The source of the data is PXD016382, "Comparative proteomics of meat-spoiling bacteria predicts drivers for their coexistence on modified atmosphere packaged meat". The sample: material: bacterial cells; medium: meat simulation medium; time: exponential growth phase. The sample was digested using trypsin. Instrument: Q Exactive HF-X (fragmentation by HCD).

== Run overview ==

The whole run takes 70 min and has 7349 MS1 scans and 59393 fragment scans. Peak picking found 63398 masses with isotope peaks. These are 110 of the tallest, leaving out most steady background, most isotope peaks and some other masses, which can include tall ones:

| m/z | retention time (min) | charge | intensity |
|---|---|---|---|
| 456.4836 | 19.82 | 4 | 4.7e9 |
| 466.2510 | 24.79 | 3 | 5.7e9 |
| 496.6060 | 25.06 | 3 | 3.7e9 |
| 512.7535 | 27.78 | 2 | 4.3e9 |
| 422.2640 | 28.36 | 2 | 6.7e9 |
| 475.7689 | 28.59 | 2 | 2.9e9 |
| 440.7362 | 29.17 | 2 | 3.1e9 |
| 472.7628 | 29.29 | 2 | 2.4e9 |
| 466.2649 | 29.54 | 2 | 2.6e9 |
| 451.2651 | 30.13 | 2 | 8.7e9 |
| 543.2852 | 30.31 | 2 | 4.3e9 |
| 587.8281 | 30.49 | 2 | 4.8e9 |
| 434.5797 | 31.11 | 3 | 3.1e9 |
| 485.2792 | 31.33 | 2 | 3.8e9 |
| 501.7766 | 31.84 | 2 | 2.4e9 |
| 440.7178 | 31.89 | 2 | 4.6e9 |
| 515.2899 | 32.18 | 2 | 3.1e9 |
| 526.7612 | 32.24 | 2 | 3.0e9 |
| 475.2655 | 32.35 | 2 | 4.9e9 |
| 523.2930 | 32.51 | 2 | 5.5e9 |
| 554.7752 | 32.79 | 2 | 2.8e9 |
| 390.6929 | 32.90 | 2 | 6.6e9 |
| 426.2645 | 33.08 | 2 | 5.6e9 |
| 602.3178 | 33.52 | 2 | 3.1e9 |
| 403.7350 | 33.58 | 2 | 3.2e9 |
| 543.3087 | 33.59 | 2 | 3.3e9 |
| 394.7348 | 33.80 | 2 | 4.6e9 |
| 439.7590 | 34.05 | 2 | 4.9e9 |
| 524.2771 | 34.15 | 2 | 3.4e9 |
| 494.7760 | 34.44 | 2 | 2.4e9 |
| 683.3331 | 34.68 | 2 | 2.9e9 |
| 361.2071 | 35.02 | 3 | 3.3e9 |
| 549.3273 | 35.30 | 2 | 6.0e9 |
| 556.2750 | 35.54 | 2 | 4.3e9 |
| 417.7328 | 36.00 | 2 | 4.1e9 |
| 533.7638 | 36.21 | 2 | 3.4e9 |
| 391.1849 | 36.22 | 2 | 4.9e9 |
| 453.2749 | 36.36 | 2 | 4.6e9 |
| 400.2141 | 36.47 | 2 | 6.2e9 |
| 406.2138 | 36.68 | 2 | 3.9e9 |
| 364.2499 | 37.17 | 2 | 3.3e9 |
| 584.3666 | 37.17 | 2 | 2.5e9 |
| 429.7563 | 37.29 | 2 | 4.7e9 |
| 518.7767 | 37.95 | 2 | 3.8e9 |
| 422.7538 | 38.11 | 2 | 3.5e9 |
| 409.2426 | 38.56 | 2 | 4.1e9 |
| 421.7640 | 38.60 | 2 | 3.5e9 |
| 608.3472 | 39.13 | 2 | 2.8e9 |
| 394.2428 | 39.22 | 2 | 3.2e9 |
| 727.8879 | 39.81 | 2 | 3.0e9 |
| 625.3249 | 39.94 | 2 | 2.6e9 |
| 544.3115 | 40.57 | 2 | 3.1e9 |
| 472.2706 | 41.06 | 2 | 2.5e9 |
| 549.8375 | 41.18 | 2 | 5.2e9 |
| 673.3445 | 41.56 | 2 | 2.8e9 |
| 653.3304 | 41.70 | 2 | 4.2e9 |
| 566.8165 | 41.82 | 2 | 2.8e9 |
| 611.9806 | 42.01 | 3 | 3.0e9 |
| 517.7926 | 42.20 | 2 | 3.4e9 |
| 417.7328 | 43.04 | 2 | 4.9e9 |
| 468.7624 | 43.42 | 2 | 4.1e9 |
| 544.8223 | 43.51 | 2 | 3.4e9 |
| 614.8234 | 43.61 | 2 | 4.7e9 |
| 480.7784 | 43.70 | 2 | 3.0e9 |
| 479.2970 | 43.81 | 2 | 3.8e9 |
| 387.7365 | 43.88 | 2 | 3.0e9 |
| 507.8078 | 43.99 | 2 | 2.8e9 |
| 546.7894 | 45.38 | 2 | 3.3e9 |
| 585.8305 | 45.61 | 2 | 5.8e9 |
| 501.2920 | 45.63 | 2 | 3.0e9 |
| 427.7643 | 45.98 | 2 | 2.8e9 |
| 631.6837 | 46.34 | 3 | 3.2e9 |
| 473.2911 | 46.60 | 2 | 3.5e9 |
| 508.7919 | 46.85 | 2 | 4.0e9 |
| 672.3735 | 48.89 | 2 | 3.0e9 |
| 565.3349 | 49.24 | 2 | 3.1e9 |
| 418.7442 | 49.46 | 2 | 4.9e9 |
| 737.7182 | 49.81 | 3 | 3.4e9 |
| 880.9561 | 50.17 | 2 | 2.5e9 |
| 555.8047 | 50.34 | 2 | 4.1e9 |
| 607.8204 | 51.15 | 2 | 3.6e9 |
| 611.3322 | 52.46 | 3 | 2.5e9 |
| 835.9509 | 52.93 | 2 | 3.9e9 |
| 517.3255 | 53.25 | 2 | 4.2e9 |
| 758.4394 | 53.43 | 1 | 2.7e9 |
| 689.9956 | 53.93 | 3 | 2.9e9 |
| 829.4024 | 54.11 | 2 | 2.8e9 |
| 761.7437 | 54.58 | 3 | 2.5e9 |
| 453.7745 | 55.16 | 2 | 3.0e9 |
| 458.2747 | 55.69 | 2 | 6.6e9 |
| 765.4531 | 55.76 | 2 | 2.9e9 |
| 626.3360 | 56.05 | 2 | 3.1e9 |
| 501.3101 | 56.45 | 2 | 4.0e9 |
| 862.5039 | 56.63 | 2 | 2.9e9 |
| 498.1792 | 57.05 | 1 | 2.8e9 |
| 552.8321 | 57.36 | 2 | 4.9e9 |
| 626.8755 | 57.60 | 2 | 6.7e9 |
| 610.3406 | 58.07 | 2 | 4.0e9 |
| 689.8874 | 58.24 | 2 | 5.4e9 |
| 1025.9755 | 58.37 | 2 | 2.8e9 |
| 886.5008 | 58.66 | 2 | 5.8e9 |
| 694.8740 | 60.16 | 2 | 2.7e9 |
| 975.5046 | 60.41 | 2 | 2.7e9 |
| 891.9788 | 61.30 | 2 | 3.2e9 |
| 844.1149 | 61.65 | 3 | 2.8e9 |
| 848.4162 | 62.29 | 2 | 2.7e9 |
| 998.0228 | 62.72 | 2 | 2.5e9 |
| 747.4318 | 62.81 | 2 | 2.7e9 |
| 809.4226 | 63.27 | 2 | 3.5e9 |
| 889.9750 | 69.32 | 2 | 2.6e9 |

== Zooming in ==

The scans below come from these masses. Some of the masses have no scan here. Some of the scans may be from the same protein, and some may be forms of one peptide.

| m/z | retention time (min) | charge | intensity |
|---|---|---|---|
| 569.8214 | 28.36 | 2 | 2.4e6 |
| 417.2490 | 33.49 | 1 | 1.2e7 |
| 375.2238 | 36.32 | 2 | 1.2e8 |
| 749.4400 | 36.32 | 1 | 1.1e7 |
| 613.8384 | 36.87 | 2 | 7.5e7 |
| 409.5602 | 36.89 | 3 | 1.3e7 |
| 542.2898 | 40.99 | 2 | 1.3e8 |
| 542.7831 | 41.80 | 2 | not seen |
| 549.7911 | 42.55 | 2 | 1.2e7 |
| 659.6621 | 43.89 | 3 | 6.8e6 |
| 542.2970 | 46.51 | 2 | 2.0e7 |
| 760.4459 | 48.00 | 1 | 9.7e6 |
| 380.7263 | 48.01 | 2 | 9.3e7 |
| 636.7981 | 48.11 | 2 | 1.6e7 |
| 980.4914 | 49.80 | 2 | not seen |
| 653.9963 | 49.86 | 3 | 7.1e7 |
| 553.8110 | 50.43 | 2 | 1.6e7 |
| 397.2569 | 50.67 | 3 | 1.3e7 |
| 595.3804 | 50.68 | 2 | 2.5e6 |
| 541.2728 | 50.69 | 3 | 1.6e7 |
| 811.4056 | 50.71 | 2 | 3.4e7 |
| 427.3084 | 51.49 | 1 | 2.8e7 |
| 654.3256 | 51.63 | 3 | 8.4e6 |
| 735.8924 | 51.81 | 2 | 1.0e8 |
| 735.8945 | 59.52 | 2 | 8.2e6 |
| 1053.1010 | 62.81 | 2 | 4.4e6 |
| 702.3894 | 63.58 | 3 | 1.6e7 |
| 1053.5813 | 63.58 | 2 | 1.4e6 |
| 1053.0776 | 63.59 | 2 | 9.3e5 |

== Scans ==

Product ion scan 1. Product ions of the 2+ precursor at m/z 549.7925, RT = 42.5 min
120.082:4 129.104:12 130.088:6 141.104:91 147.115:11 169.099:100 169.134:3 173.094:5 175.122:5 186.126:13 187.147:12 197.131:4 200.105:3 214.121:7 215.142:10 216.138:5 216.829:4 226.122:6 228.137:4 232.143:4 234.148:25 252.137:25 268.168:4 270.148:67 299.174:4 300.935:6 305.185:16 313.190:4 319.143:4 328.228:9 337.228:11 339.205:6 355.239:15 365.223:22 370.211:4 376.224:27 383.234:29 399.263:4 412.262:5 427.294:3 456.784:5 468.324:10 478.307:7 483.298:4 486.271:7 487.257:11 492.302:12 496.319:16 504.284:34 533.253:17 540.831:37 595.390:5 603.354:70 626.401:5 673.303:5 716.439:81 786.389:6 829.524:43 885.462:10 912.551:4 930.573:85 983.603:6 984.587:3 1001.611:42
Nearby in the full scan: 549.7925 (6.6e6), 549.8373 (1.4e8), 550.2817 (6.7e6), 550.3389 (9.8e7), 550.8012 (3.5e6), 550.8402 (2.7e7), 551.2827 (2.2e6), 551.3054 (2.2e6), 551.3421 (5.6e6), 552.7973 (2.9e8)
Annotated peaks:
175.12,y1
186.13,a2
214.12,b2
232.14,y2
313.19,b3
673.30,y5
786.39,y6
885.46,y7
Peptide: NVVLYYDGR - 0.90
Source protein: Peptidoglycan bridge formation glycyltransferase FemA/FemB family protein (KIJ12_00790, A0A9Q3SU32)

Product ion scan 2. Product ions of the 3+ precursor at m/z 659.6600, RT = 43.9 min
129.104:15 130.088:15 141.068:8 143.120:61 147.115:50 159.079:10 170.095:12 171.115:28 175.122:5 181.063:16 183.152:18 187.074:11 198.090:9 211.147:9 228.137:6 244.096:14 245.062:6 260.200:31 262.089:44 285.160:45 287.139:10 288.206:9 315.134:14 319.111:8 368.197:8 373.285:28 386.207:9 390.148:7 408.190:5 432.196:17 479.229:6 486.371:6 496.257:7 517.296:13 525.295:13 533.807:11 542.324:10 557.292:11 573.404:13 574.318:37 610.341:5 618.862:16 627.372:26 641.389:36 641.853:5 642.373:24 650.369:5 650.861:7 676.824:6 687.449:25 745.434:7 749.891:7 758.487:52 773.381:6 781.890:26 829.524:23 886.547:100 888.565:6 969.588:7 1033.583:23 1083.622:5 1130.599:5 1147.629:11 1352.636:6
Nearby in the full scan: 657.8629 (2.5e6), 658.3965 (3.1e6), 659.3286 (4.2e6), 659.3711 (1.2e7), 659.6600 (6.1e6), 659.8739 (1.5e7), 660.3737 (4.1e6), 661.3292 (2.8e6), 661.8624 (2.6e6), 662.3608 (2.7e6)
Annotated peaks:
129.10,y1-H2O
130.09,y1-NH3
147.12,y1
159.08,a2
187.07,b2
244.10,b3
287.14,a4
315.13,b4
676.82,y11²⁺
749.89,y13-CH4SO²⁺
773.38,y13-NH3²⁺
781.89,y13²⁺
1352.64,y11
Peptide: GEGAVPITNDTELM[+15.9949]THFK picked at isotope +1 - 0.75
Source protein: Peptidoglycan bridge formation glycyltransferase FemA/FemB family protein (KIJ12_00790, A0A9Q3SU32), if the peptide is right

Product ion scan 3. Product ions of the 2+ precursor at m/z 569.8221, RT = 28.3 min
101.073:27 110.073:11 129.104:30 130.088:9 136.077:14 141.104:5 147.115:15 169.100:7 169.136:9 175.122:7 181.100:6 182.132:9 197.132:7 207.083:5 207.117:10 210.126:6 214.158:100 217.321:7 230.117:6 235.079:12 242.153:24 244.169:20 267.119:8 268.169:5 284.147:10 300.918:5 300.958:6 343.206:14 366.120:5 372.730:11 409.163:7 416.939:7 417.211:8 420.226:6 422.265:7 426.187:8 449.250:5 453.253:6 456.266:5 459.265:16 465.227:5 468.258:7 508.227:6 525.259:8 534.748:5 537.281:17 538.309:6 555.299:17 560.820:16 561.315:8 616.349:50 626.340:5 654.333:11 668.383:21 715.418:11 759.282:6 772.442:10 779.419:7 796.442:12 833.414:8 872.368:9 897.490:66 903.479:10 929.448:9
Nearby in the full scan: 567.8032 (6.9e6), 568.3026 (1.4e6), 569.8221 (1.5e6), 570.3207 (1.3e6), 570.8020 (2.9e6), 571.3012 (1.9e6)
Annotated peaks: none made
Peptide: not identified

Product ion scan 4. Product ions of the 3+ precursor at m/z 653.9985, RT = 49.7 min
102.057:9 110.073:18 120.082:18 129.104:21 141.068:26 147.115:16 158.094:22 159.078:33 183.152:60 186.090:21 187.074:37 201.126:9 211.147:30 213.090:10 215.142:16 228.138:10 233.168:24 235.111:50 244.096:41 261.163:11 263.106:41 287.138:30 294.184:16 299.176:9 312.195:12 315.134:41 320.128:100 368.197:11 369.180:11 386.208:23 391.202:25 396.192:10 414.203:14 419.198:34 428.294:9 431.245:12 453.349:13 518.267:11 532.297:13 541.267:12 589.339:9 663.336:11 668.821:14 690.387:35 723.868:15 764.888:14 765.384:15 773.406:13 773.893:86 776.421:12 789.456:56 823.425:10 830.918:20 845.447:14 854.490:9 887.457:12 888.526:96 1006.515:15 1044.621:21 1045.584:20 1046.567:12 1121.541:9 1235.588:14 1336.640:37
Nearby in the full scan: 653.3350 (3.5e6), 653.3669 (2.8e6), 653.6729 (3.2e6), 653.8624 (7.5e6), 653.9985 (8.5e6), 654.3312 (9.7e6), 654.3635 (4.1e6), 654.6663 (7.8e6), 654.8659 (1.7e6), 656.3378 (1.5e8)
Annotated peaks:
102.06,E immonium
110.07,H immonium
120.08,F immonium
129.10,y1-H2O
147.12,y1
159.08,a2
187.07,b2
228.14,internal GAV
244.10,b3
287.14,a4
294.18,y2
312.20,internal PIT
315.13,b4
386.21,a5
396.19,b5-H2O
414.20,b5
431.25,y3
532.30,y4
541.27,internal PITND
663.34,y5
668.82,y11²⁺
764.89,y13-H2O²⁺
765.38,y13-NH3²⁺
773.89,y13²⁺
776.42,y6
823.43,y14²⁺
887.46,y16²⁺
1006.52,y8
1121.54,y9
1235.59,y10
1336.64,y11
Peptide: GEGAVPITNDTELMTHFK - 0.99
Source protein: Peptidoglycan bridge formation glycyltransferase FemA/FemB family protein (KIJ12_00790, A0A9Q3SU32)
Apparently also in the isolation window: DFGVVVTNASGLK, charge 2, m/z 653.86; its peaks: b2 263.11, b3 320.13, b4 419.20, b5 518.27, y6 589.34, y7 690.39, y8 789.46, y9 888.53, y11 1044.62

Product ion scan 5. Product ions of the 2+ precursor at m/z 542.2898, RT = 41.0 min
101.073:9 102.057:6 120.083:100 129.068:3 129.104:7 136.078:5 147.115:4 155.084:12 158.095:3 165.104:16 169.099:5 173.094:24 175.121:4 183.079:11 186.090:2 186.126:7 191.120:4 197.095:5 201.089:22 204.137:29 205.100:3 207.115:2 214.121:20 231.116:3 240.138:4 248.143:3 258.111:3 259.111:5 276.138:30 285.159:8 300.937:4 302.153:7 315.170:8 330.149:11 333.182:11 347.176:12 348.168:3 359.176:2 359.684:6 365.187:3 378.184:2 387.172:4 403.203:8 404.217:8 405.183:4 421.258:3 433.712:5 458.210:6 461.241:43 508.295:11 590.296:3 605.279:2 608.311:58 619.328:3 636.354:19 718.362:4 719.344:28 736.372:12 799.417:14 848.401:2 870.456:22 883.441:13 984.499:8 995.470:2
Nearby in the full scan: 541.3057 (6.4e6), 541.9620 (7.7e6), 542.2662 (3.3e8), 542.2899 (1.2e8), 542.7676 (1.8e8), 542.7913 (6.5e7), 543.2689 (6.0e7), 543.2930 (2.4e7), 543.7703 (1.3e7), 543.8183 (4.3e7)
Annotated peaks:
101.07,Q immonium
120.08,F immonium
136.08,Y immonium
158.10,y1-NH3
175.12,y1
186.13,a2
197.10,b2-NH3
214.12,b2
285.16,b3
421.26,y3
508.30,y4
619.33,y5-NH3
636.35,y5
799.42,y6
870.46,y7
984.50,y8
Peptide: VNAYQSFVR - 0.99
Source protein: Peptidoglycan bridge formation glycyltransferase FemA/FemB family protein (KIJ12_00790, A0A9Q3SU32)
Apparently also in the isolation window: EAFQFGAEGK, charge 2, m/z 542.27; its peaks: y1 147.12, b2 201.09, y2 204.14, y3 333.18, y4 404.22, y5 461.24, y6 608.31, y7 736.37, y8 883.44

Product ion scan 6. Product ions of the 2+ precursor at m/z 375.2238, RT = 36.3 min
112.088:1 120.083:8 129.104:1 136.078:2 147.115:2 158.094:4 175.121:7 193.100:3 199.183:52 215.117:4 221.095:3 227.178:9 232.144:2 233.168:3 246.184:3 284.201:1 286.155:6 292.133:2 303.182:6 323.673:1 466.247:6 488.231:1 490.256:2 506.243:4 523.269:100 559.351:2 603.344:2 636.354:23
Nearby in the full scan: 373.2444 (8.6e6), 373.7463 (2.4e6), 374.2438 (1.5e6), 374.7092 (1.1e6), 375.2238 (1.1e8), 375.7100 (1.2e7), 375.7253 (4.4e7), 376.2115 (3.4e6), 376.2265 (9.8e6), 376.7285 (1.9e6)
Annotated peaks:
112.09,R-NH3 immonium
136.08,Y immonium
158.09,y1-NH3
175.12,y1
193.10,internal GY-CO
199.18,a2
215.12,y2-NH3
221.10,internal GY
227.18,b2
232.14,y2
284.20,b3
286.16,y3-NH3
292.13,internal GYA
303.18,y3
466.25,y4
506.24,y5-NH3
523.27,y5
636.35,y6
Peptide: LLGYAGR - 0.98
Source protein: Peptidoglycan bridge formation glycyltransferase FemA/FemB family protein (KIJ12_00790, A0A9Q3SU32)

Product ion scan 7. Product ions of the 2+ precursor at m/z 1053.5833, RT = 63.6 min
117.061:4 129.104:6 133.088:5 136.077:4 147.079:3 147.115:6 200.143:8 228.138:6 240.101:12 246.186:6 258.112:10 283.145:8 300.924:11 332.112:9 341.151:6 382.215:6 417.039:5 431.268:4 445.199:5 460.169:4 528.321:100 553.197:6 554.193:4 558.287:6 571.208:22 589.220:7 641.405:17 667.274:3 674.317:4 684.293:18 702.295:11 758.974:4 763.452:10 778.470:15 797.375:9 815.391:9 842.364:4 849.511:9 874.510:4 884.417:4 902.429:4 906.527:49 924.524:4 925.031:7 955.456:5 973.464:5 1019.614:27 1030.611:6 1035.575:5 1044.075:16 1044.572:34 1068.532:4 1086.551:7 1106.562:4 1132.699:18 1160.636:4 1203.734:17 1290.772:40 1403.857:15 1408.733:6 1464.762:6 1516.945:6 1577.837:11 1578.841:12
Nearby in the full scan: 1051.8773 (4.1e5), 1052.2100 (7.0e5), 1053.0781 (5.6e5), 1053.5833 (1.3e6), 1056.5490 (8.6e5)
Annotated peaks:
129.10,y1-H2O
147.12,y1
200.14,internal QV-CO
228.14,internal QV
240.10,b2-H2O
246.19,y2
258.11,b2
283.15,internal PGQ
332.11,internal TDN[+0.9840]
341.15,b3-H2O
382.22,internal PGQV
431.27,y4
445.20,internal TDN[+0.9840]L
528.32,y5
571.21,b5-H2O
589.22,b5
641.41,y6
684.29,b6-H2O
702.30,b6
758.97,y15²⁺
778.47,y7
797.38,b7-H2O
815.39,b7
849.51,y8
884.42,b8-H2O
902.43,b8
906.53,y9
924.52,y18²⁺
925.03,y18²⁺ iso1
955.46,b9-H2O
973.46,b9
1019.61,y10
1044.08,precursor-H2O²⁺
1044.57,precursor-NH3²⁺
1068.53,b10-H2O
1086.55,b10
1132.70,y11
1203.73,y12
1290.77,y13
1403.86,y14
1464.76,b14
1516.95,y15
1577.84,b15
1578.84,b15 iso1
Peptide: EQTDN[+0.9840]LLSALLGAHLPGQVK picked at isotope +1 - 0.90
Source protein: Homoserine kinase (thrB, A0A9Q3SXY0)

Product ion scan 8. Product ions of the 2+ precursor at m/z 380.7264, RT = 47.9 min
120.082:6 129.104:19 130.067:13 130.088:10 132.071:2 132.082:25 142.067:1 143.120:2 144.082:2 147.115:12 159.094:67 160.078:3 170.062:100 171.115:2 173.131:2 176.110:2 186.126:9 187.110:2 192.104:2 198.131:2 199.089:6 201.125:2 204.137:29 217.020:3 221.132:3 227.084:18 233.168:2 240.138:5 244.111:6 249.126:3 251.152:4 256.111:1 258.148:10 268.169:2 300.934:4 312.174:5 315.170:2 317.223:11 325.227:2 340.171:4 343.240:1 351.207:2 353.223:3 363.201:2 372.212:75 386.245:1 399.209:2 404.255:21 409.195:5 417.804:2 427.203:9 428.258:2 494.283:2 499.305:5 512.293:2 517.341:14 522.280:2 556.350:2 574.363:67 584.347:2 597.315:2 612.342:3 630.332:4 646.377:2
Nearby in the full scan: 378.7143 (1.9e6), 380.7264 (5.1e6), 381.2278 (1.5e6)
Annotated peaks:
129.10,y1-H2O
130.09,y1-NH3
143.12,internal GL-CO
147.12,y1
159.09,W immonium
171.12,internal GL
173.13,internal LS-CO
186.13,y2-H2O
187.11,y2-NH3
201.13,internal LS
204.14,y2
240.14,internal GLS-H2O
244.11,b2
258.15,internal GLS
317.22,y3
372.21,precursor-NH3²⁺
386.25,y4-H2O
404.26,y4
517.34,y5
556.35,y6-H2O
574.36,y6
Peptide: WGLSLGK - 0.99
Source protein: Peptidoglycan bridge formation glycyltransferase FemA/FemB family protein (KIJ12_00790, A0A9Q3SU32)

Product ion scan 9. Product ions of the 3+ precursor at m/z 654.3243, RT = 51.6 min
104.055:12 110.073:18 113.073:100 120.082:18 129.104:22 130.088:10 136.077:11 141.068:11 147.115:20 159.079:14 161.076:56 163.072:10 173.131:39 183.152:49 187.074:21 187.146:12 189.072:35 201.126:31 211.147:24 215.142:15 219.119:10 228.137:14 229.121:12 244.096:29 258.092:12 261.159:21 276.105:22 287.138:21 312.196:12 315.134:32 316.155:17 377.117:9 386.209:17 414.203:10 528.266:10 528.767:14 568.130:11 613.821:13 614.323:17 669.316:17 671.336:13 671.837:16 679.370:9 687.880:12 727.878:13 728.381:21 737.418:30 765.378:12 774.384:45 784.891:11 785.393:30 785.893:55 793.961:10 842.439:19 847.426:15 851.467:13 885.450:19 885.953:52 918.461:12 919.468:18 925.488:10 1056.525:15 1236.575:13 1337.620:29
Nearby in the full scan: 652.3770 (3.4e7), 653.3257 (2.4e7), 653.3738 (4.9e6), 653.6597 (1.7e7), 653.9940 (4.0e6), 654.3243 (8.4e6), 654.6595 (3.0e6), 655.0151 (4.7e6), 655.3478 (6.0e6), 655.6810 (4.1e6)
Against scan 4, the neutral mass is about 0.98 Da heavier. The peaks in common include scan 4's b2, b3, b4, b5 and y1. Moved by the same mass, divided by the ion's charge: scan 4's y10 to 1236.58, y11 to 1337.62, y11²⁺ to 669.32, y13²⁺ to 774.38.
Annotated peaks:
104.06,M immonium
110.07,H immonium
120.08,F immonium
129.10,y1-H2O
130.09,y1-NH3
147.12,y1
159.08,a2
187.07,b2
228.14,internal GAV
244.10,b3
287.14,a4
312.20,internal PIT
315.13,b4
386.21,a5
414.20,b5
669.32,y11²⁺
765.38,y13-H2O²⁺
774.38,y13²⁺
1236.58,y10
1337.62,y11
Peptide: GEGAVPITN[+0.9840]DTELMTHFK - 0.75
Source protein: Peptidoglycan bridge formation glycyltransferase FemA/FemB family protein (KIJ12_00790, A0A9Q3SU32), if the peptide is right

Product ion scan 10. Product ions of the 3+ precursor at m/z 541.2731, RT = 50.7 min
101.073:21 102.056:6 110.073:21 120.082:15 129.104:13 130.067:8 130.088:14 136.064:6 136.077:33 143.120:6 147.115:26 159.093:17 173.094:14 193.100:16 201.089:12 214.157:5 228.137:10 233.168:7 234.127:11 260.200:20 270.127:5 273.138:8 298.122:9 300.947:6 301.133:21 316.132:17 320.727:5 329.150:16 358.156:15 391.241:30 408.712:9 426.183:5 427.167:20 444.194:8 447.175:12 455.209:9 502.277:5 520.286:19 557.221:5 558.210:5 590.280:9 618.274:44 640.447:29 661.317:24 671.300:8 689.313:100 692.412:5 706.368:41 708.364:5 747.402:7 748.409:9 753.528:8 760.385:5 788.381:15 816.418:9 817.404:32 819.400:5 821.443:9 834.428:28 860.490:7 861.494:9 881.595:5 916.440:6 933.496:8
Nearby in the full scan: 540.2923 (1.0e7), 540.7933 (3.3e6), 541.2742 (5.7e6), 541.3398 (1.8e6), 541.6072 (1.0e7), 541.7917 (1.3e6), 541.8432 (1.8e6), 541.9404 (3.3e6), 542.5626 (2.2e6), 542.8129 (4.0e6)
Annotated peaks:
101.07,Q immonium
102.06,E immonium
110.07,H immonium
129.10,y1-H2O
130.09,y1-NH3
136.08,Y immonium
147.12,y1
159.09,W immonium
228.14,internal VQ
260.20,y2
273.14,a2
298.12,internal WE-H2O
301.13,b2
316.13,internal WE
358.16,b3
391.24,y3
408.71,y6-H2O²⁺
426.18,internal QWE-H2O
444.19,internal QWE
447.18,internal WEM
455.21,b4
502.28,y4-H2O
520.29,y4
590.28,a5
618.27,b5
661.32,a6
671.30,b6-H2O
689.31,b6
706.37,y5
760.39,a7
788.38,b7
816.42,y6-H2O
817.40,y6-NH3
834.43,y6
916.44,b8
933.50,y7
Peptide: HYGPYAVQWEMLK - 0.99
Source protein: Peptidoglycan bridge formation glycyltransferase FemA/FemB family protein (KIJ12_00790, A0A9Q3SU32)
Apparently also in the isolation window: AEQLPAIVLK, charge 2, m/z 541.34; its peaks: b2 201.09, b3 329.15, y6 640.45, y7 753.53, y8 881.60

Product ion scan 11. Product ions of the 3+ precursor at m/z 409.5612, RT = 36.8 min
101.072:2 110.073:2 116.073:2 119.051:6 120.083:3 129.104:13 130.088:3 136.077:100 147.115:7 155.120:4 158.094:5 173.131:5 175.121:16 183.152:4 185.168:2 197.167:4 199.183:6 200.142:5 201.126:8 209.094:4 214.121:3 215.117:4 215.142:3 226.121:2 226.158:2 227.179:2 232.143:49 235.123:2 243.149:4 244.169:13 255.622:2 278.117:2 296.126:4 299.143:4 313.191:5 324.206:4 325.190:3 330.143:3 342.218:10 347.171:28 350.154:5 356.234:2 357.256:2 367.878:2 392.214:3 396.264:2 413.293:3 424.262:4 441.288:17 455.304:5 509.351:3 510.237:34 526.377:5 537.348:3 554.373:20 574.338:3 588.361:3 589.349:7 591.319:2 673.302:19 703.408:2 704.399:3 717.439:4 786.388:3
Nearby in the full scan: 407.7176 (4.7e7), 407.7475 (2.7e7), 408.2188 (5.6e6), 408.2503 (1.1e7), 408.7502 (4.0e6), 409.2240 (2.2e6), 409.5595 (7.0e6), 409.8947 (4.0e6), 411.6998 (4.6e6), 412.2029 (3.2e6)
Compared with scan 1, this peptide measures about 128.09 Da heavier. Recurring here: scan 1's y1, y2, y5 and y6. Shifted by that mass: that scan's b2 to 342.22 (b3 here), b3 to 441.29 (b4 here).
Annotated peaks:
136.08,Y immonium
158.09,y1-NH3
175.12,y1
214.12,internal NV
215.12,y2-NH3
226.12,b2-NH3
232.14,y2
243.15,b2
255.62,y4²⁺
313.19,internal NVV
324.21,b3-H2O
325.19,b3-NH3
330.14,y3-NH3
342.22,b3
347.17,y3
413.29,a4
424.26,b4-NH3
441.29,b4
510.24,y4
526.38,a5
537.35,b5-NH3
554.37,b5
673.30,y5
717.44,b6
786.39,y6
Peptide: KNVVLYYDGR - 0.99
Source protein: Peptidoglycan bridge formation glycyltransferase FemA/FemB family protein (KIJ12_00790, A0A9Q3SU32)

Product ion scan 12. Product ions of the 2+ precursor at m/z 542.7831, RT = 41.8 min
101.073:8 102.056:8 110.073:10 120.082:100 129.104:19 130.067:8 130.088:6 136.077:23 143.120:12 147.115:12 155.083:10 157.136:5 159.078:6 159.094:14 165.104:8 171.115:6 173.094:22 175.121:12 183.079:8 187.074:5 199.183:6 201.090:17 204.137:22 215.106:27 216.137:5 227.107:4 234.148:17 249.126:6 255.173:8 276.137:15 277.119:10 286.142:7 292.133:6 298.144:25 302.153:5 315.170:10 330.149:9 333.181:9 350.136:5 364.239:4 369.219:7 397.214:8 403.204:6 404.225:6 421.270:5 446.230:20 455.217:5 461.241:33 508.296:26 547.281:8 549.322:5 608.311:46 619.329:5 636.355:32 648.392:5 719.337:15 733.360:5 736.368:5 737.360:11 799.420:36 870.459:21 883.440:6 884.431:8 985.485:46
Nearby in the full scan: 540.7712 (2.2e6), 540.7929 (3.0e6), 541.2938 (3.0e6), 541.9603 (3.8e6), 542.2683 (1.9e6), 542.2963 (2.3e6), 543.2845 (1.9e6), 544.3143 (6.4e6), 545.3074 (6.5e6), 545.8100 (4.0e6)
Compared with scan 5, this peptide measures about 0.99 Da heavier. Recurring here: that scan's y1, y4, y5, y6 and y7. Shifted by that mass: that scan's b2 to 215.11, b3 to 286.14, y8 to 985.49.
Annotated peaks:
101.07,Q immonium
120.08,F immonium
136.08,Y immonium
175.12,y1
215.11,b2
286.14,b3
508.30,y4
619.33,y5-NH3
636.36,y5
799.42,y6
870.46,y7
985.49,y8
Peptide: VN[+0.9840]AYQSFVR - 0.99
Source protein: Peptidoglycan bridge formation glycyltransferase FemA/FemB family protein (KIJ12_00790, A0A9Q3SU32)

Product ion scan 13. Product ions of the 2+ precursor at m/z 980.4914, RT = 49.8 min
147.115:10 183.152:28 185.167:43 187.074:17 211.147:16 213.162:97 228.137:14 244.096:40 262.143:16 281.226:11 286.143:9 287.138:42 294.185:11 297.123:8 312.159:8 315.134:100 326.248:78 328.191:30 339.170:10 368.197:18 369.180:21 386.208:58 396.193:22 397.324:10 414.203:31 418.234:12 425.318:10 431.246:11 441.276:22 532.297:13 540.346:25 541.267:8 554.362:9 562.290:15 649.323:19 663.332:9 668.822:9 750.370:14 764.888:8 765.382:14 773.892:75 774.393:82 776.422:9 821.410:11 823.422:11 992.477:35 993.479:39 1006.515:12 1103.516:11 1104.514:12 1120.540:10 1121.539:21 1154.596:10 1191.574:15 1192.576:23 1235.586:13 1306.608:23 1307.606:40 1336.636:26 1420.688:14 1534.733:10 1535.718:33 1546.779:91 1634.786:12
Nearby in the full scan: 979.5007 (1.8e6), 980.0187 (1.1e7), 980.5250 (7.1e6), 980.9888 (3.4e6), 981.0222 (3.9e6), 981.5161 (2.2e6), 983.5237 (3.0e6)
Same neutral mass as scan 4, at another charge and at about the same time. The peaks in common include that scan's y6, y8, y9, y10, y11, y11²⁺, y13²⁺ and y14²⁺.
Annotated peaks:
147.12,y1
187.07,b2
228.14,internal GAV
244.10,b3
287.14,a4
294.19,y2
297.12,b4-H2O
315.13,b4
386.21,a5
396.19,b5-H2O
414.20,b5
431.25,y3
532.30,y4
541.27,internal PITND
663.33,y5
668.82,y11²⁺
764.89,y13-H2O²⁺
765.38,y13-NH3²⁺
773.89,y13²⁺
774.39,y13²⁺ iso1
776.42,y6
823.42,y14²⁺
1006.52,y8
1104.51,y9-NH3
1121.54,y9
1235.59,y10
1336.64,y11
1546.78,y13
Peptide: GEGAVPITNDTELMTHFK - 0.99
Source protein: Peptidoglycan bridge formation glycyltransferase FemA/FemB family protein (KIJ12_00790, A0A9Q3SU32)
Apparently also in the isolation window: VLLVDIDAQGNATSGSGVDK, charge 2, m/z 980.02; its peaks: b2 213.16, y2 262.14, b3 326.25, y4 418.23, b4 425.32, b5 540.35, y6 562.29, y7 649.32, y8 750.37, y9 821.41, y11 992.48, y12 1120.54, y13 1191.57, y14 1306.61

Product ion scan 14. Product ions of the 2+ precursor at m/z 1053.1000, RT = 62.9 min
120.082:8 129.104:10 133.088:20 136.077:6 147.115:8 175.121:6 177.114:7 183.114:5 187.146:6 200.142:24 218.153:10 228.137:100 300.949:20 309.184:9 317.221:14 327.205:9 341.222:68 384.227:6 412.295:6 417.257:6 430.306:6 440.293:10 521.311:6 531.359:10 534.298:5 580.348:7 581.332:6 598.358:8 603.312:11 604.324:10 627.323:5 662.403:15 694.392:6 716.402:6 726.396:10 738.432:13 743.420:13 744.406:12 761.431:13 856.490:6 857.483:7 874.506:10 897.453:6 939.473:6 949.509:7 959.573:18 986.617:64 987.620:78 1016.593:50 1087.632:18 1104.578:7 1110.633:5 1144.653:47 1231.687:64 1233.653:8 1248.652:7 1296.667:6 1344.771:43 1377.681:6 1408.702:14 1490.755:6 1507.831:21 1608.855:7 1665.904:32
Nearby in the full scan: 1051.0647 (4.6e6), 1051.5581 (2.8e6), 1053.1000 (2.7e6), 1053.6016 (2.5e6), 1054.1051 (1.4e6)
Annotated peaks:
129.10,y1-H2O
136.08,Y immonium
147.12,y1
200.14,a2
218.15,y2
228.14,b2
317.22,y3
327.21,internal NIV
341.22,b3
384.23,internal NIVG
412.30,y4-H2O
430.31,y4
440.29,b4
531.36,y5
580.35,b6-H2O
581.33,b6-NH3
598.36,b6
662.40,y6
743.42,b7-H2O
744.41,b7-NH3
761.43,b7
857.48,b8-NH3
874.51,b8
959.57,y9
1016.59,y10
1087.63,y11
1144.65,y12
1231.69,y13
1344.77,y14
1507.83,y15
1665.90,y17
Peptide: LNIVGTYLSGAGPTVMTIVAK - 0.99
Source protein: Homoserine kinase (thrB, A0A9Q3SXY0)

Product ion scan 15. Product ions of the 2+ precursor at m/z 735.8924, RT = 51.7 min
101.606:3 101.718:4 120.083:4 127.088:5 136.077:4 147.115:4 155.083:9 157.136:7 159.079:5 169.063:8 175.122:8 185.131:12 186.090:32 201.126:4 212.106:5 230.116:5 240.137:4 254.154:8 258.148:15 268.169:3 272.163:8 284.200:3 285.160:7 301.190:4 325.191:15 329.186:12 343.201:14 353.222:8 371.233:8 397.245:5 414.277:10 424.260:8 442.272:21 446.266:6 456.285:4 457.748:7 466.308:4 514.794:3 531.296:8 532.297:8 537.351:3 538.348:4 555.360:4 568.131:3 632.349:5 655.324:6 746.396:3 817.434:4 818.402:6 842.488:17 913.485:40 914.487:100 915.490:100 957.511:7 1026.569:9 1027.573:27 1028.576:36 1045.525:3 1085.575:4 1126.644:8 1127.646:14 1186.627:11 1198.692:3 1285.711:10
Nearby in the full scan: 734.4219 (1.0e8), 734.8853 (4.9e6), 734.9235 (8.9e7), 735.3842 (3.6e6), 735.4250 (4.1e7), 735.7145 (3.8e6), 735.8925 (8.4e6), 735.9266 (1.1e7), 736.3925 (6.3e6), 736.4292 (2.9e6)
Annotated peaks:
147.12,y1
169.06,b2-NH3
186.09,b2
285.16,b3
371.23,y3-H2O
446.27,y4
632.35,y5
842.49,y7
957.51,y8
1085.58,y9
1186.63,y10
Peptide: GQVTQDPLWGELK - 0.90
Source protein: Peptidoglycan bridge formation glycyltransferase FemA/FemB family protein (KIJ12_00790, A0A9Q3SU32)
Apparently also in the isolation window: LASAVLPAVDNLER, charge 2, m/z 734.42; its peaks: y1 175.12, b2 185.13, b3 272.16, b4 343.20, b5 442.27, y4 531.30, b6 555.36, y8 913.49, y9 1026.57

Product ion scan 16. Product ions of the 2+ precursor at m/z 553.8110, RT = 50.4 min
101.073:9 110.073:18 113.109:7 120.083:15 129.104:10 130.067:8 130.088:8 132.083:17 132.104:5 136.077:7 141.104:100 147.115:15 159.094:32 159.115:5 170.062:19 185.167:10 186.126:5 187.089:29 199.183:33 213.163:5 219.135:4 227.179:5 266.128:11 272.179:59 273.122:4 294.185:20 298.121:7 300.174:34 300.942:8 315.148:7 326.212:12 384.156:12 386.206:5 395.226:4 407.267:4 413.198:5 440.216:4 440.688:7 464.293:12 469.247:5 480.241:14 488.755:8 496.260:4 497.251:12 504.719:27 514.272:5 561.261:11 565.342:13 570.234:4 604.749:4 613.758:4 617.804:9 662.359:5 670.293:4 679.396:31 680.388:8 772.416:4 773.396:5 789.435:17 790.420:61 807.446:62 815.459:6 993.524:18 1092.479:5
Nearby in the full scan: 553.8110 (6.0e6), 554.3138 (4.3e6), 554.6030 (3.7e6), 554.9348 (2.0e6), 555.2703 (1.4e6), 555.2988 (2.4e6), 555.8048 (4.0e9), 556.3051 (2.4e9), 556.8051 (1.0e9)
Annotated peaks:
101.07,Q immonium
120.08,F immonium
129.10,y1-H2O
130.09,y1-NH3
147.12,y1
159.09,W immonium
272.18,a2
273.12,internal NTG
294.19,y2
300.17,b2
315.15,internal WQ
386.21,internal NTGL
395.23,y7-H2O²⁺
407.27,y3
464.29,y4
488.76,y8-NH3²⁺
565.34,y5
662.36,y6-NH3
789.44,y7-H2O
790.42,y7-NH3
807.45,y7
993.52,y8
Peptide: LWQNTGLFK - 0.99
Source protein: Peptidoglycan bridge formation glycyltransferase FemA/FemB family protein (KIJ12_00790, A0A9Q3SU32)

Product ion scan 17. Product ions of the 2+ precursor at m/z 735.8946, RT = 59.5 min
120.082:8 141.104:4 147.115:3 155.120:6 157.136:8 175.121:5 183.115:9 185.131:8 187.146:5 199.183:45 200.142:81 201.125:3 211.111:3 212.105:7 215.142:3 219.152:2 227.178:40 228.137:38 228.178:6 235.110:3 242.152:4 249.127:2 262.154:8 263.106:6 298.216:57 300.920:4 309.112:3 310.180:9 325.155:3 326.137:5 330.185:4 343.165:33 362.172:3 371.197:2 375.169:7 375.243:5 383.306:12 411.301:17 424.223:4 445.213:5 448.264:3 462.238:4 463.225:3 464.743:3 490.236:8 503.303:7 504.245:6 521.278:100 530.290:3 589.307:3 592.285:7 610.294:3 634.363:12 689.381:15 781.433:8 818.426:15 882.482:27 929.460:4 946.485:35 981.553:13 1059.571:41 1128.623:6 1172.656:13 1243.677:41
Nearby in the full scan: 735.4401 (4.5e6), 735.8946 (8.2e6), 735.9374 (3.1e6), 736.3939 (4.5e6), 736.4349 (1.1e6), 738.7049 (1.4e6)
Annotated peaks:
120.08,F immonium
147.12,y1
183.12,internal VT-H2O
200.14,a2
201.13,internal VT
211.11,b2-NH3
212.11,internal PN
228.14,b2
235.11,internal DF-CO
249.13,internal TF
263.11,internal DF
310.18,y2
325.16,b3-H2O
326.14,b3-NH3
343.17,b3
375.17,internal PNY
424.22,y3
462.24,a4
463.23,internal DFVT
490.24,b4
521.28,y4
589.31,b5
634.36,y5
781.43,y6
882.48,y7
981.55,y8
1128.62,y9
Peptide: NIDFVTFIPNYK - 0.99
Source protein: Homoserine kinase (thrB, A0A9Q3SXY0)
Apparently also in the isolation window: LIAIIQEWQLSR, charge 2, m/z 735.44; its peaks: y1 175.12, b2 227.18, y2 262.15, b3 298.22, b4 411.30, y4 503.30, y5 689.38, y6 818.43, y7 946.49, y8 1059.57, y9 1172.66

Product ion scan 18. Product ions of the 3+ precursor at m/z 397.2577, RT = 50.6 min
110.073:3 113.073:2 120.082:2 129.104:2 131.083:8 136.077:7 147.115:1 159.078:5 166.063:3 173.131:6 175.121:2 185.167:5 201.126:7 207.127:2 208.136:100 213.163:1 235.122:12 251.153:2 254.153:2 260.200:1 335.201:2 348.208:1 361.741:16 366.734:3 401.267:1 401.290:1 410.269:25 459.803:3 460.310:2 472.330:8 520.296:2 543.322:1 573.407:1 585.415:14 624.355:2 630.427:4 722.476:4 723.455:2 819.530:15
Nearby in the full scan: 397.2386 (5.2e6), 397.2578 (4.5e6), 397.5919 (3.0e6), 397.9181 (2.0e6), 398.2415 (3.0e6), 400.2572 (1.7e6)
Annotated peaks:
110.07,H immonium
131.08,a2
159.08,b2
175.12,y1
254.15,b3-H2O
348.21,internal PHL
361.74,y6²⁺
401.29,y3
410.27,y7²⁺
459.80,y8²⁺
472.33,y4
585.42,y5
722.48,y6
819.53,y7
Peptide: ASLVPHLAIIR - 0.99
Source protein: Homoserine kinase (thrB, A0A9Q3SXY0)

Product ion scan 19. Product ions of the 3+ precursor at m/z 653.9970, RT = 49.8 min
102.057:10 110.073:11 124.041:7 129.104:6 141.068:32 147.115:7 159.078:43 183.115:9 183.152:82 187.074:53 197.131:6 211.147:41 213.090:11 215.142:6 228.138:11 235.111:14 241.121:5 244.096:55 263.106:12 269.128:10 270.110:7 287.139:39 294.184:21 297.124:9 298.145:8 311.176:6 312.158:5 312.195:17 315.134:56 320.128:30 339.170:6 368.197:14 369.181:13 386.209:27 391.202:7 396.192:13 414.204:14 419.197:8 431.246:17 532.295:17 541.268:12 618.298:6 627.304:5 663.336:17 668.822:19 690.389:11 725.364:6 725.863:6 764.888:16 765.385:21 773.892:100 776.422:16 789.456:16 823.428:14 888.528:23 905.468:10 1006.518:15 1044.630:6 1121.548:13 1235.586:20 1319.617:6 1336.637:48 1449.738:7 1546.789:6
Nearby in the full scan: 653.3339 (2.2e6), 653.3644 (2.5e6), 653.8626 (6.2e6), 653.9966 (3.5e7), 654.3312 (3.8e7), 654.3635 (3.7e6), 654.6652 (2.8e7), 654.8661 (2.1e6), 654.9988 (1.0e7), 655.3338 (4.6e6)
Same neutral mass as scan 13, at another charge and at about the same time. The peaks in common include scan 13's y8, y9, y10, y11, y11²⁺, y13, y13²⁺ and y14²⁺.
Annotated peaks:
102.06,E immonium
110.07,H immonium
129.10,y1-H2O
147.12,y1
159.08,a2
183.15,internal PI-CO
187.07,b2
197.13,internal VP
211.15,internal PI
215.14,internal IT
228.14,internal GAV
244.10,b3
287.14,a4
294.18,y2
297.12,b4-H2O
312.20,internal PIT
315.13,b4
386.21,a5
396.19,b5-H2O
414.20,b5
431.25,y3
532.30,y4
541.27,internal PITND
618.30,y10²⁺
663.34,y5
668.82,y11²⁺
725.36,y12²⁺
725.86,y12²⁺ iso1
764.89,y13-H2O²⁺
765.39,y13-NH3²⁺
773.89,y13²⁺
776.42,y6
823.43,y14²⁺
905.47,y7
1006.52,y8
1121.55,y9
1235.59,y10
1319.62,y11-NH3
1336.64,y11
1546.79,y13
Peptide: GEGAVPITNDTELMTHFK - 0.99
Source protein: Peptidoglycan bridge formation glycyltransferase FemA/FemB family protein (KIJ12_00790, A0A9Q3SU32)
Apparently also in the isolation window: DFGVVVTNASGLK, charge 2, m/z 653.86; its peaks: b2 263.11, b3 320.13, b4 419.20, y7 690.39, y8 789.46, y9 888.53

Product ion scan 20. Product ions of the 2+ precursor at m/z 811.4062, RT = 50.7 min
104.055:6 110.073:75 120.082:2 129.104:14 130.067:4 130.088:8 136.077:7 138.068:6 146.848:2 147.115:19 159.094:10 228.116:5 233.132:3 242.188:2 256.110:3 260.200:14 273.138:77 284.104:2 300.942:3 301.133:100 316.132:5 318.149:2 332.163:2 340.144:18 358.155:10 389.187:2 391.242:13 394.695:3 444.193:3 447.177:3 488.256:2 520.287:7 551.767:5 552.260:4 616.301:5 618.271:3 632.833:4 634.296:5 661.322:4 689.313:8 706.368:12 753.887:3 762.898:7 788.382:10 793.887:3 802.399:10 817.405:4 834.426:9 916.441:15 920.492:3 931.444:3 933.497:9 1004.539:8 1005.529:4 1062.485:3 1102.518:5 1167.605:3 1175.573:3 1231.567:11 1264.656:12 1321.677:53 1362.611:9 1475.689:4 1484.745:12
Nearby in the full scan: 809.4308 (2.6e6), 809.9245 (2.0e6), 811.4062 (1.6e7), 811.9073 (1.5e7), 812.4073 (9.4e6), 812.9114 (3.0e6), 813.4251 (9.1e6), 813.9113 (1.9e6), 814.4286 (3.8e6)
The same neutral mass as scan 10, at another charge and at about the same time. Recurring here: that scan's b8, y1, y2, y3, y4, y5, y6 and y7.
Annotated peaks:
104.06,M immonium
110.07,H immonium
129.10,y1-H2O
130.09,y1-NH3
136.08,Y immonium
147.12,y1
159.09,W immonium
242.19,y2-H2O
260.20,y2
273.14,a2
301.13,b2
316.13,internal WE
318.15,internal YGP
332.16,internal PYA
340.14,b3-H2O
358.16,b3
389.19,internal GPYA
391.24,y3
394.70,b7²⁺
444.19,internal QWE
447.18,internal WEM
520.29,y4
551.77,b9²⁺
618.27,b5
632.83,y10²⁺
661.32,a6
689.31,b6
706.37,y5
788.38,b7
802.40,precursor-H2O²⁺
817.41,y6-NH3
834.43,y6
916.44,b8
933.50,y7
1004.54,y8
1102.52,b9
1167.61,y9
1231.57,b10
1264.66,y10
1321.68,y11
1362.61,b11
1475.69,b12
1484.75,y12
Peptide: HYGPYAVQWEMLK - 0.99
Source protein: Peptidoglycan bridge formation glycyltransferase FemA/FemB family protein (KIJ12_00790, A0A9Q3SU32)

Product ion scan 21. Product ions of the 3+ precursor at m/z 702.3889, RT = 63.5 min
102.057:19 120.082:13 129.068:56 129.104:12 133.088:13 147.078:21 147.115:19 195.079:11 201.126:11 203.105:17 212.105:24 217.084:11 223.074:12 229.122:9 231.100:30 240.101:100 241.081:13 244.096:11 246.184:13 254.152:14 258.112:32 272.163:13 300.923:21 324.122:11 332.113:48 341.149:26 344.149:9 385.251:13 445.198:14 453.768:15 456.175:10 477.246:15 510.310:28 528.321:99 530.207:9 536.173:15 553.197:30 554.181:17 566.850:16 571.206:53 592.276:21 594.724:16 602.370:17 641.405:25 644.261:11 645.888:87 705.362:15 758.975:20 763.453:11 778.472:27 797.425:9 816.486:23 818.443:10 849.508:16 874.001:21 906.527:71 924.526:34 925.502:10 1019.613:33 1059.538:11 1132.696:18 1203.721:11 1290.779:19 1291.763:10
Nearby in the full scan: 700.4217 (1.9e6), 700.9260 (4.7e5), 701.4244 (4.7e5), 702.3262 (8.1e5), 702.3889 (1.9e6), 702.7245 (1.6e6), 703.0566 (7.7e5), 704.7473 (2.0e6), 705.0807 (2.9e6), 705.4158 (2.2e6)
Annotated peaks:
102.06,a1
129.07,internal GA
129.10,y1-H2O
147.12,y1
201.13,internal LS
217.08,internal TD
229.12,internal N[+0.9840]L
240.10,b2-H2O
246.18,y2
254.15,internal LSA-H2O
258.11,b2
272.16,internal LSA
332.11,internal TDN[+0.9840]
341.15,b3-H2O
344.15,internal DN[+0.9840]L
385.25,internal LLSA
445.20,internal TDN[+0.9840]L
453.77,y9²⁺
456.18,b4-H2O
510.31,y10²⁺
528.32,y5
566.85,y11²⁺
571.21,b5-H2O
602.37,y12²⁺
641.41,y6
645.89,y13²⁺
758.98,y15²⁺
778.47,y7
816.49,y16²⁺
849.51,y8
874.00,y17²⁺
906.53,y9
924.53,y18²⁺
1019.61,y10
1132.70,y11
1290.78,y13
Peptide: EQTDN[+0.9840]LLSALLGAHLPGQVK - 0.99
Source protein: Homoserine kinase (thrB, A0A9Q3SXY0)

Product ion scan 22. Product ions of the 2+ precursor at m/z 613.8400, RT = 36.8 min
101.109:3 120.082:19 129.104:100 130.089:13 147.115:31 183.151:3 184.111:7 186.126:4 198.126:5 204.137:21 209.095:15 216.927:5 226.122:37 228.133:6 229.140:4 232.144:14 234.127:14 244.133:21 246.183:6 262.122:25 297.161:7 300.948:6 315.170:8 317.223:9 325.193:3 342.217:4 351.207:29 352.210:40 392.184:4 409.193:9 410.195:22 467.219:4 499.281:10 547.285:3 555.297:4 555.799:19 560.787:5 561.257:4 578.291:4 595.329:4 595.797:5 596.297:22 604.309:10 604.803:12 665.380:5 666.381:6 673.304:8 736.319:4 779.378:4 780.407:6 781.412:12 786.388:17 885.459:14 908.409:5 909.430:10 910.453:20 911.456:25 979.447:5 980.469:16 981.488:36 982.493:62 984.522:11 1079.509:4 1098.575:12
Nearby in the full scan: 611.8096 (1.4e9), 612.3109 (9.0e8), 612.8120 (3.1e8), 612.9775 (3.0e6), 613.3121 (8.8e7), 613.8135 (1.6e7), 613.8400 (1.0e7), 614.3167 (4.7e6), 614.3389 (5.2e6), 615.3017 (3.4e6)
The same neutral mass as scan 11, in a different charge state and at about the same time. The peaks in common include scan 11's b3, y2, y5 and y6.
Annotated peaks:
101.11,a1
226.12,b2-NH3
232.14,y2
325.19,b3-NH3
342.22,b3
673.30,y5
786.39,y6
885.46,y7
984.52,y8
1098.58,y9
Peptide: KNVVLYYDGR - 0.90
Source protein: Peptidoglycan bridge formation glycyltransferase FemA/FemB family protein (KIJ12_00790, A0A9Q3SU32)

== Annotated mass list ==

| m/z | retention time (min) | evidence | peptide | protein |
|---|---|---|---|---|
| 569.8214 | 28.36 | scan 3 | unknown | - |
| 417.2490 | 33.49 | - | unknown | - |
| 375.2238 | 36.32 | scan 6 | LLGYAGR | Peptidoglycan bridge formation glycyltransferase FemA/FemB family protein (A0A9Q3SU32) |
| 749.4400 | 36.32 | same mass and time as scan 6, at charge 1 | LLGYAGR | Peptidoglycan bridge formation glycyltransferase FemA/FemB family protein (A0A9Q3SU32) |
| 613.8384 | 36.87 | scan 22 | KNVVLYYDGR | Peptidoglycan bridge formation glycyltransferase FemA/FemB family protein (A0A9Q3SU32) |
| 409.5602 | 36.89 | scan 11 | KNVVLYYDGR | Peptidoglycan bridge formation glycyltransferase FemA/FemB family protein (A0A9Q3SU32) |
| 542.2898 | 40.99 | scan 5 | VNAYQSFVR | Peptidoglycan bridge formation glycyltransferase FemA/FemB family protein (A0A9Q3SU32) |
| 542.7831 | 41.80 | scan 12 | VN[+0.9840]AYQSFVR | Peptidoglycan bridge formation glycyltransferase FemA/FemB family protein (A0A9Q3SU32) |
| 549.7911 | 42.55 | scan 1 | NVVLYYDGR | Peptidoglycan bridge formation glycyltransferase FemA/FemB family protein (A0A9Q3SU32) |
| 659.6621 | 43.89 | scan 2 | GEGAVPITNDTELM[+15.9949]THFK picked at isotope +1 (uncertain) | Peptidoglycan bridge formation glycyltransferase FemA/FemB family protein (A0A9Q3SU32), if the peptide is right |
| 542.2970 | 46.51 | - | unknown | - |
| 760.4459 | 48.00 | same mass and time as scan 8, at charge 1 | WGLSLGK | Peptidoglycan bridge formation glycyltransferase FemA/FemB family protein (A0A9Q3SU32) |
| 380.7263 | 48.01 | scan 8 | WGLSLGK | Peptidoglycan bridge formation glycyltransferase FemA/FemB family protein (A0A9Q3SU32) |
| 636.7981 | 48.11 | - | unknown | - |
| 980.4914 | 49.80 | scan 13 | GEGAVPITNDTELMTHFK | Peptidoglycan bridge formation glycyltransferase FemA/FemB family protein (A0A9Q3SU32) |
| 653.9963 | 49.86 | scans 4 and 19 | GEGAVPITNDTELMTHFK | Peptidoglycan bridge formation glycyltransferase FemA/FemB family protein (A0A9Q3SU32) |
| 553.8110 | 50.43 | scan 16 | LWQNTGLFK | Peptidoglycan bridge formation glycyltransferase FemA/FemB family protein (A0A9Q3SU32) |
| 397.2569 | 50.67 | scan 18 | ASLVPHLAIIR | thrB |
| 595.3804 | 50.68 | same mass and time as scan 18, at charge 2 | ASLVPHLAIIR | thrB |
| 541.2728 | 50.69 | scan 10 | HYGPYAVQWEMLK | Peptidoglycan bridge formation glycyltransferase FemA/FemB family protein (A0A9Q3SU32) |
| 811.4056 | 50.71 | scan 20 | HYGPYAVQWEMLK | Peptidoglycan bridge formation glycyltransferase FemA/FemB family protein (A0A9Q3SU32) |
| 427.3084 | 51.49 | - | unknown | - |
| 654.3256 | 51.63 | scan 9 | GEGAVPITN[+0.9840]DTELMTHFK (uncertain) | Peptidoglycan bridge formation glycyltransferase FemA/FemB family protein (A0A9Q3SU32), if the peptide is right |
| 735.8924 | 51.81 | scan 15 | GQVTQDPLWGELK | Peptidoglycan bridge formation glycyltransferase FemA/FemB family protein (A0A9Q3SU32) |
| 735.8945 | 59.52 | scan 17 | NIDFVTFIPNYK | thrB |
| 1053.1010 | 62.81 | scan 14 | LNIVGTYLSGAGPTVMTIVAK | thrB |
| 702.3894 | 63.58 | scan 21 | EQTDN[+0.9840]LLSALLGAHLPGQVK | thrB |
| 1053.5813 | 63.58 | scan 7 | EQTDN[+0.9840]LLSALLGAHLPGQVK picked at isotope +1 | thrB |
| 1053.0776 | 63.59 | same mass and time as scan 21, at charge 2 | EQTDN[+0.9840]LLSALLGAHLPGQVK | thrB |

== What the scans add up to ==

- Scans 1, 4, 5, 6, 8, 10, 11, 12, 13, 15, 16, 19, 20 and 22: 9 peptides of Peptidoglycan bridge formation glycyltransferase FemA/FemB family protein (KIJ12_00790, A0A9Q3SU32). These scans cover residues 12-20, 25-37, 69-75, 144-171, 227-235 and 272-291 of its 345 residues. Scans 2 and 9 may belong here too.
- Scans 7, 14, 17, 18 and 21: 4 peptides of Homoserine kinase (thrB, A0A9Q3SXY0). These scans cover residues 154-165, 221-231 and 237-277 of its 293 residues.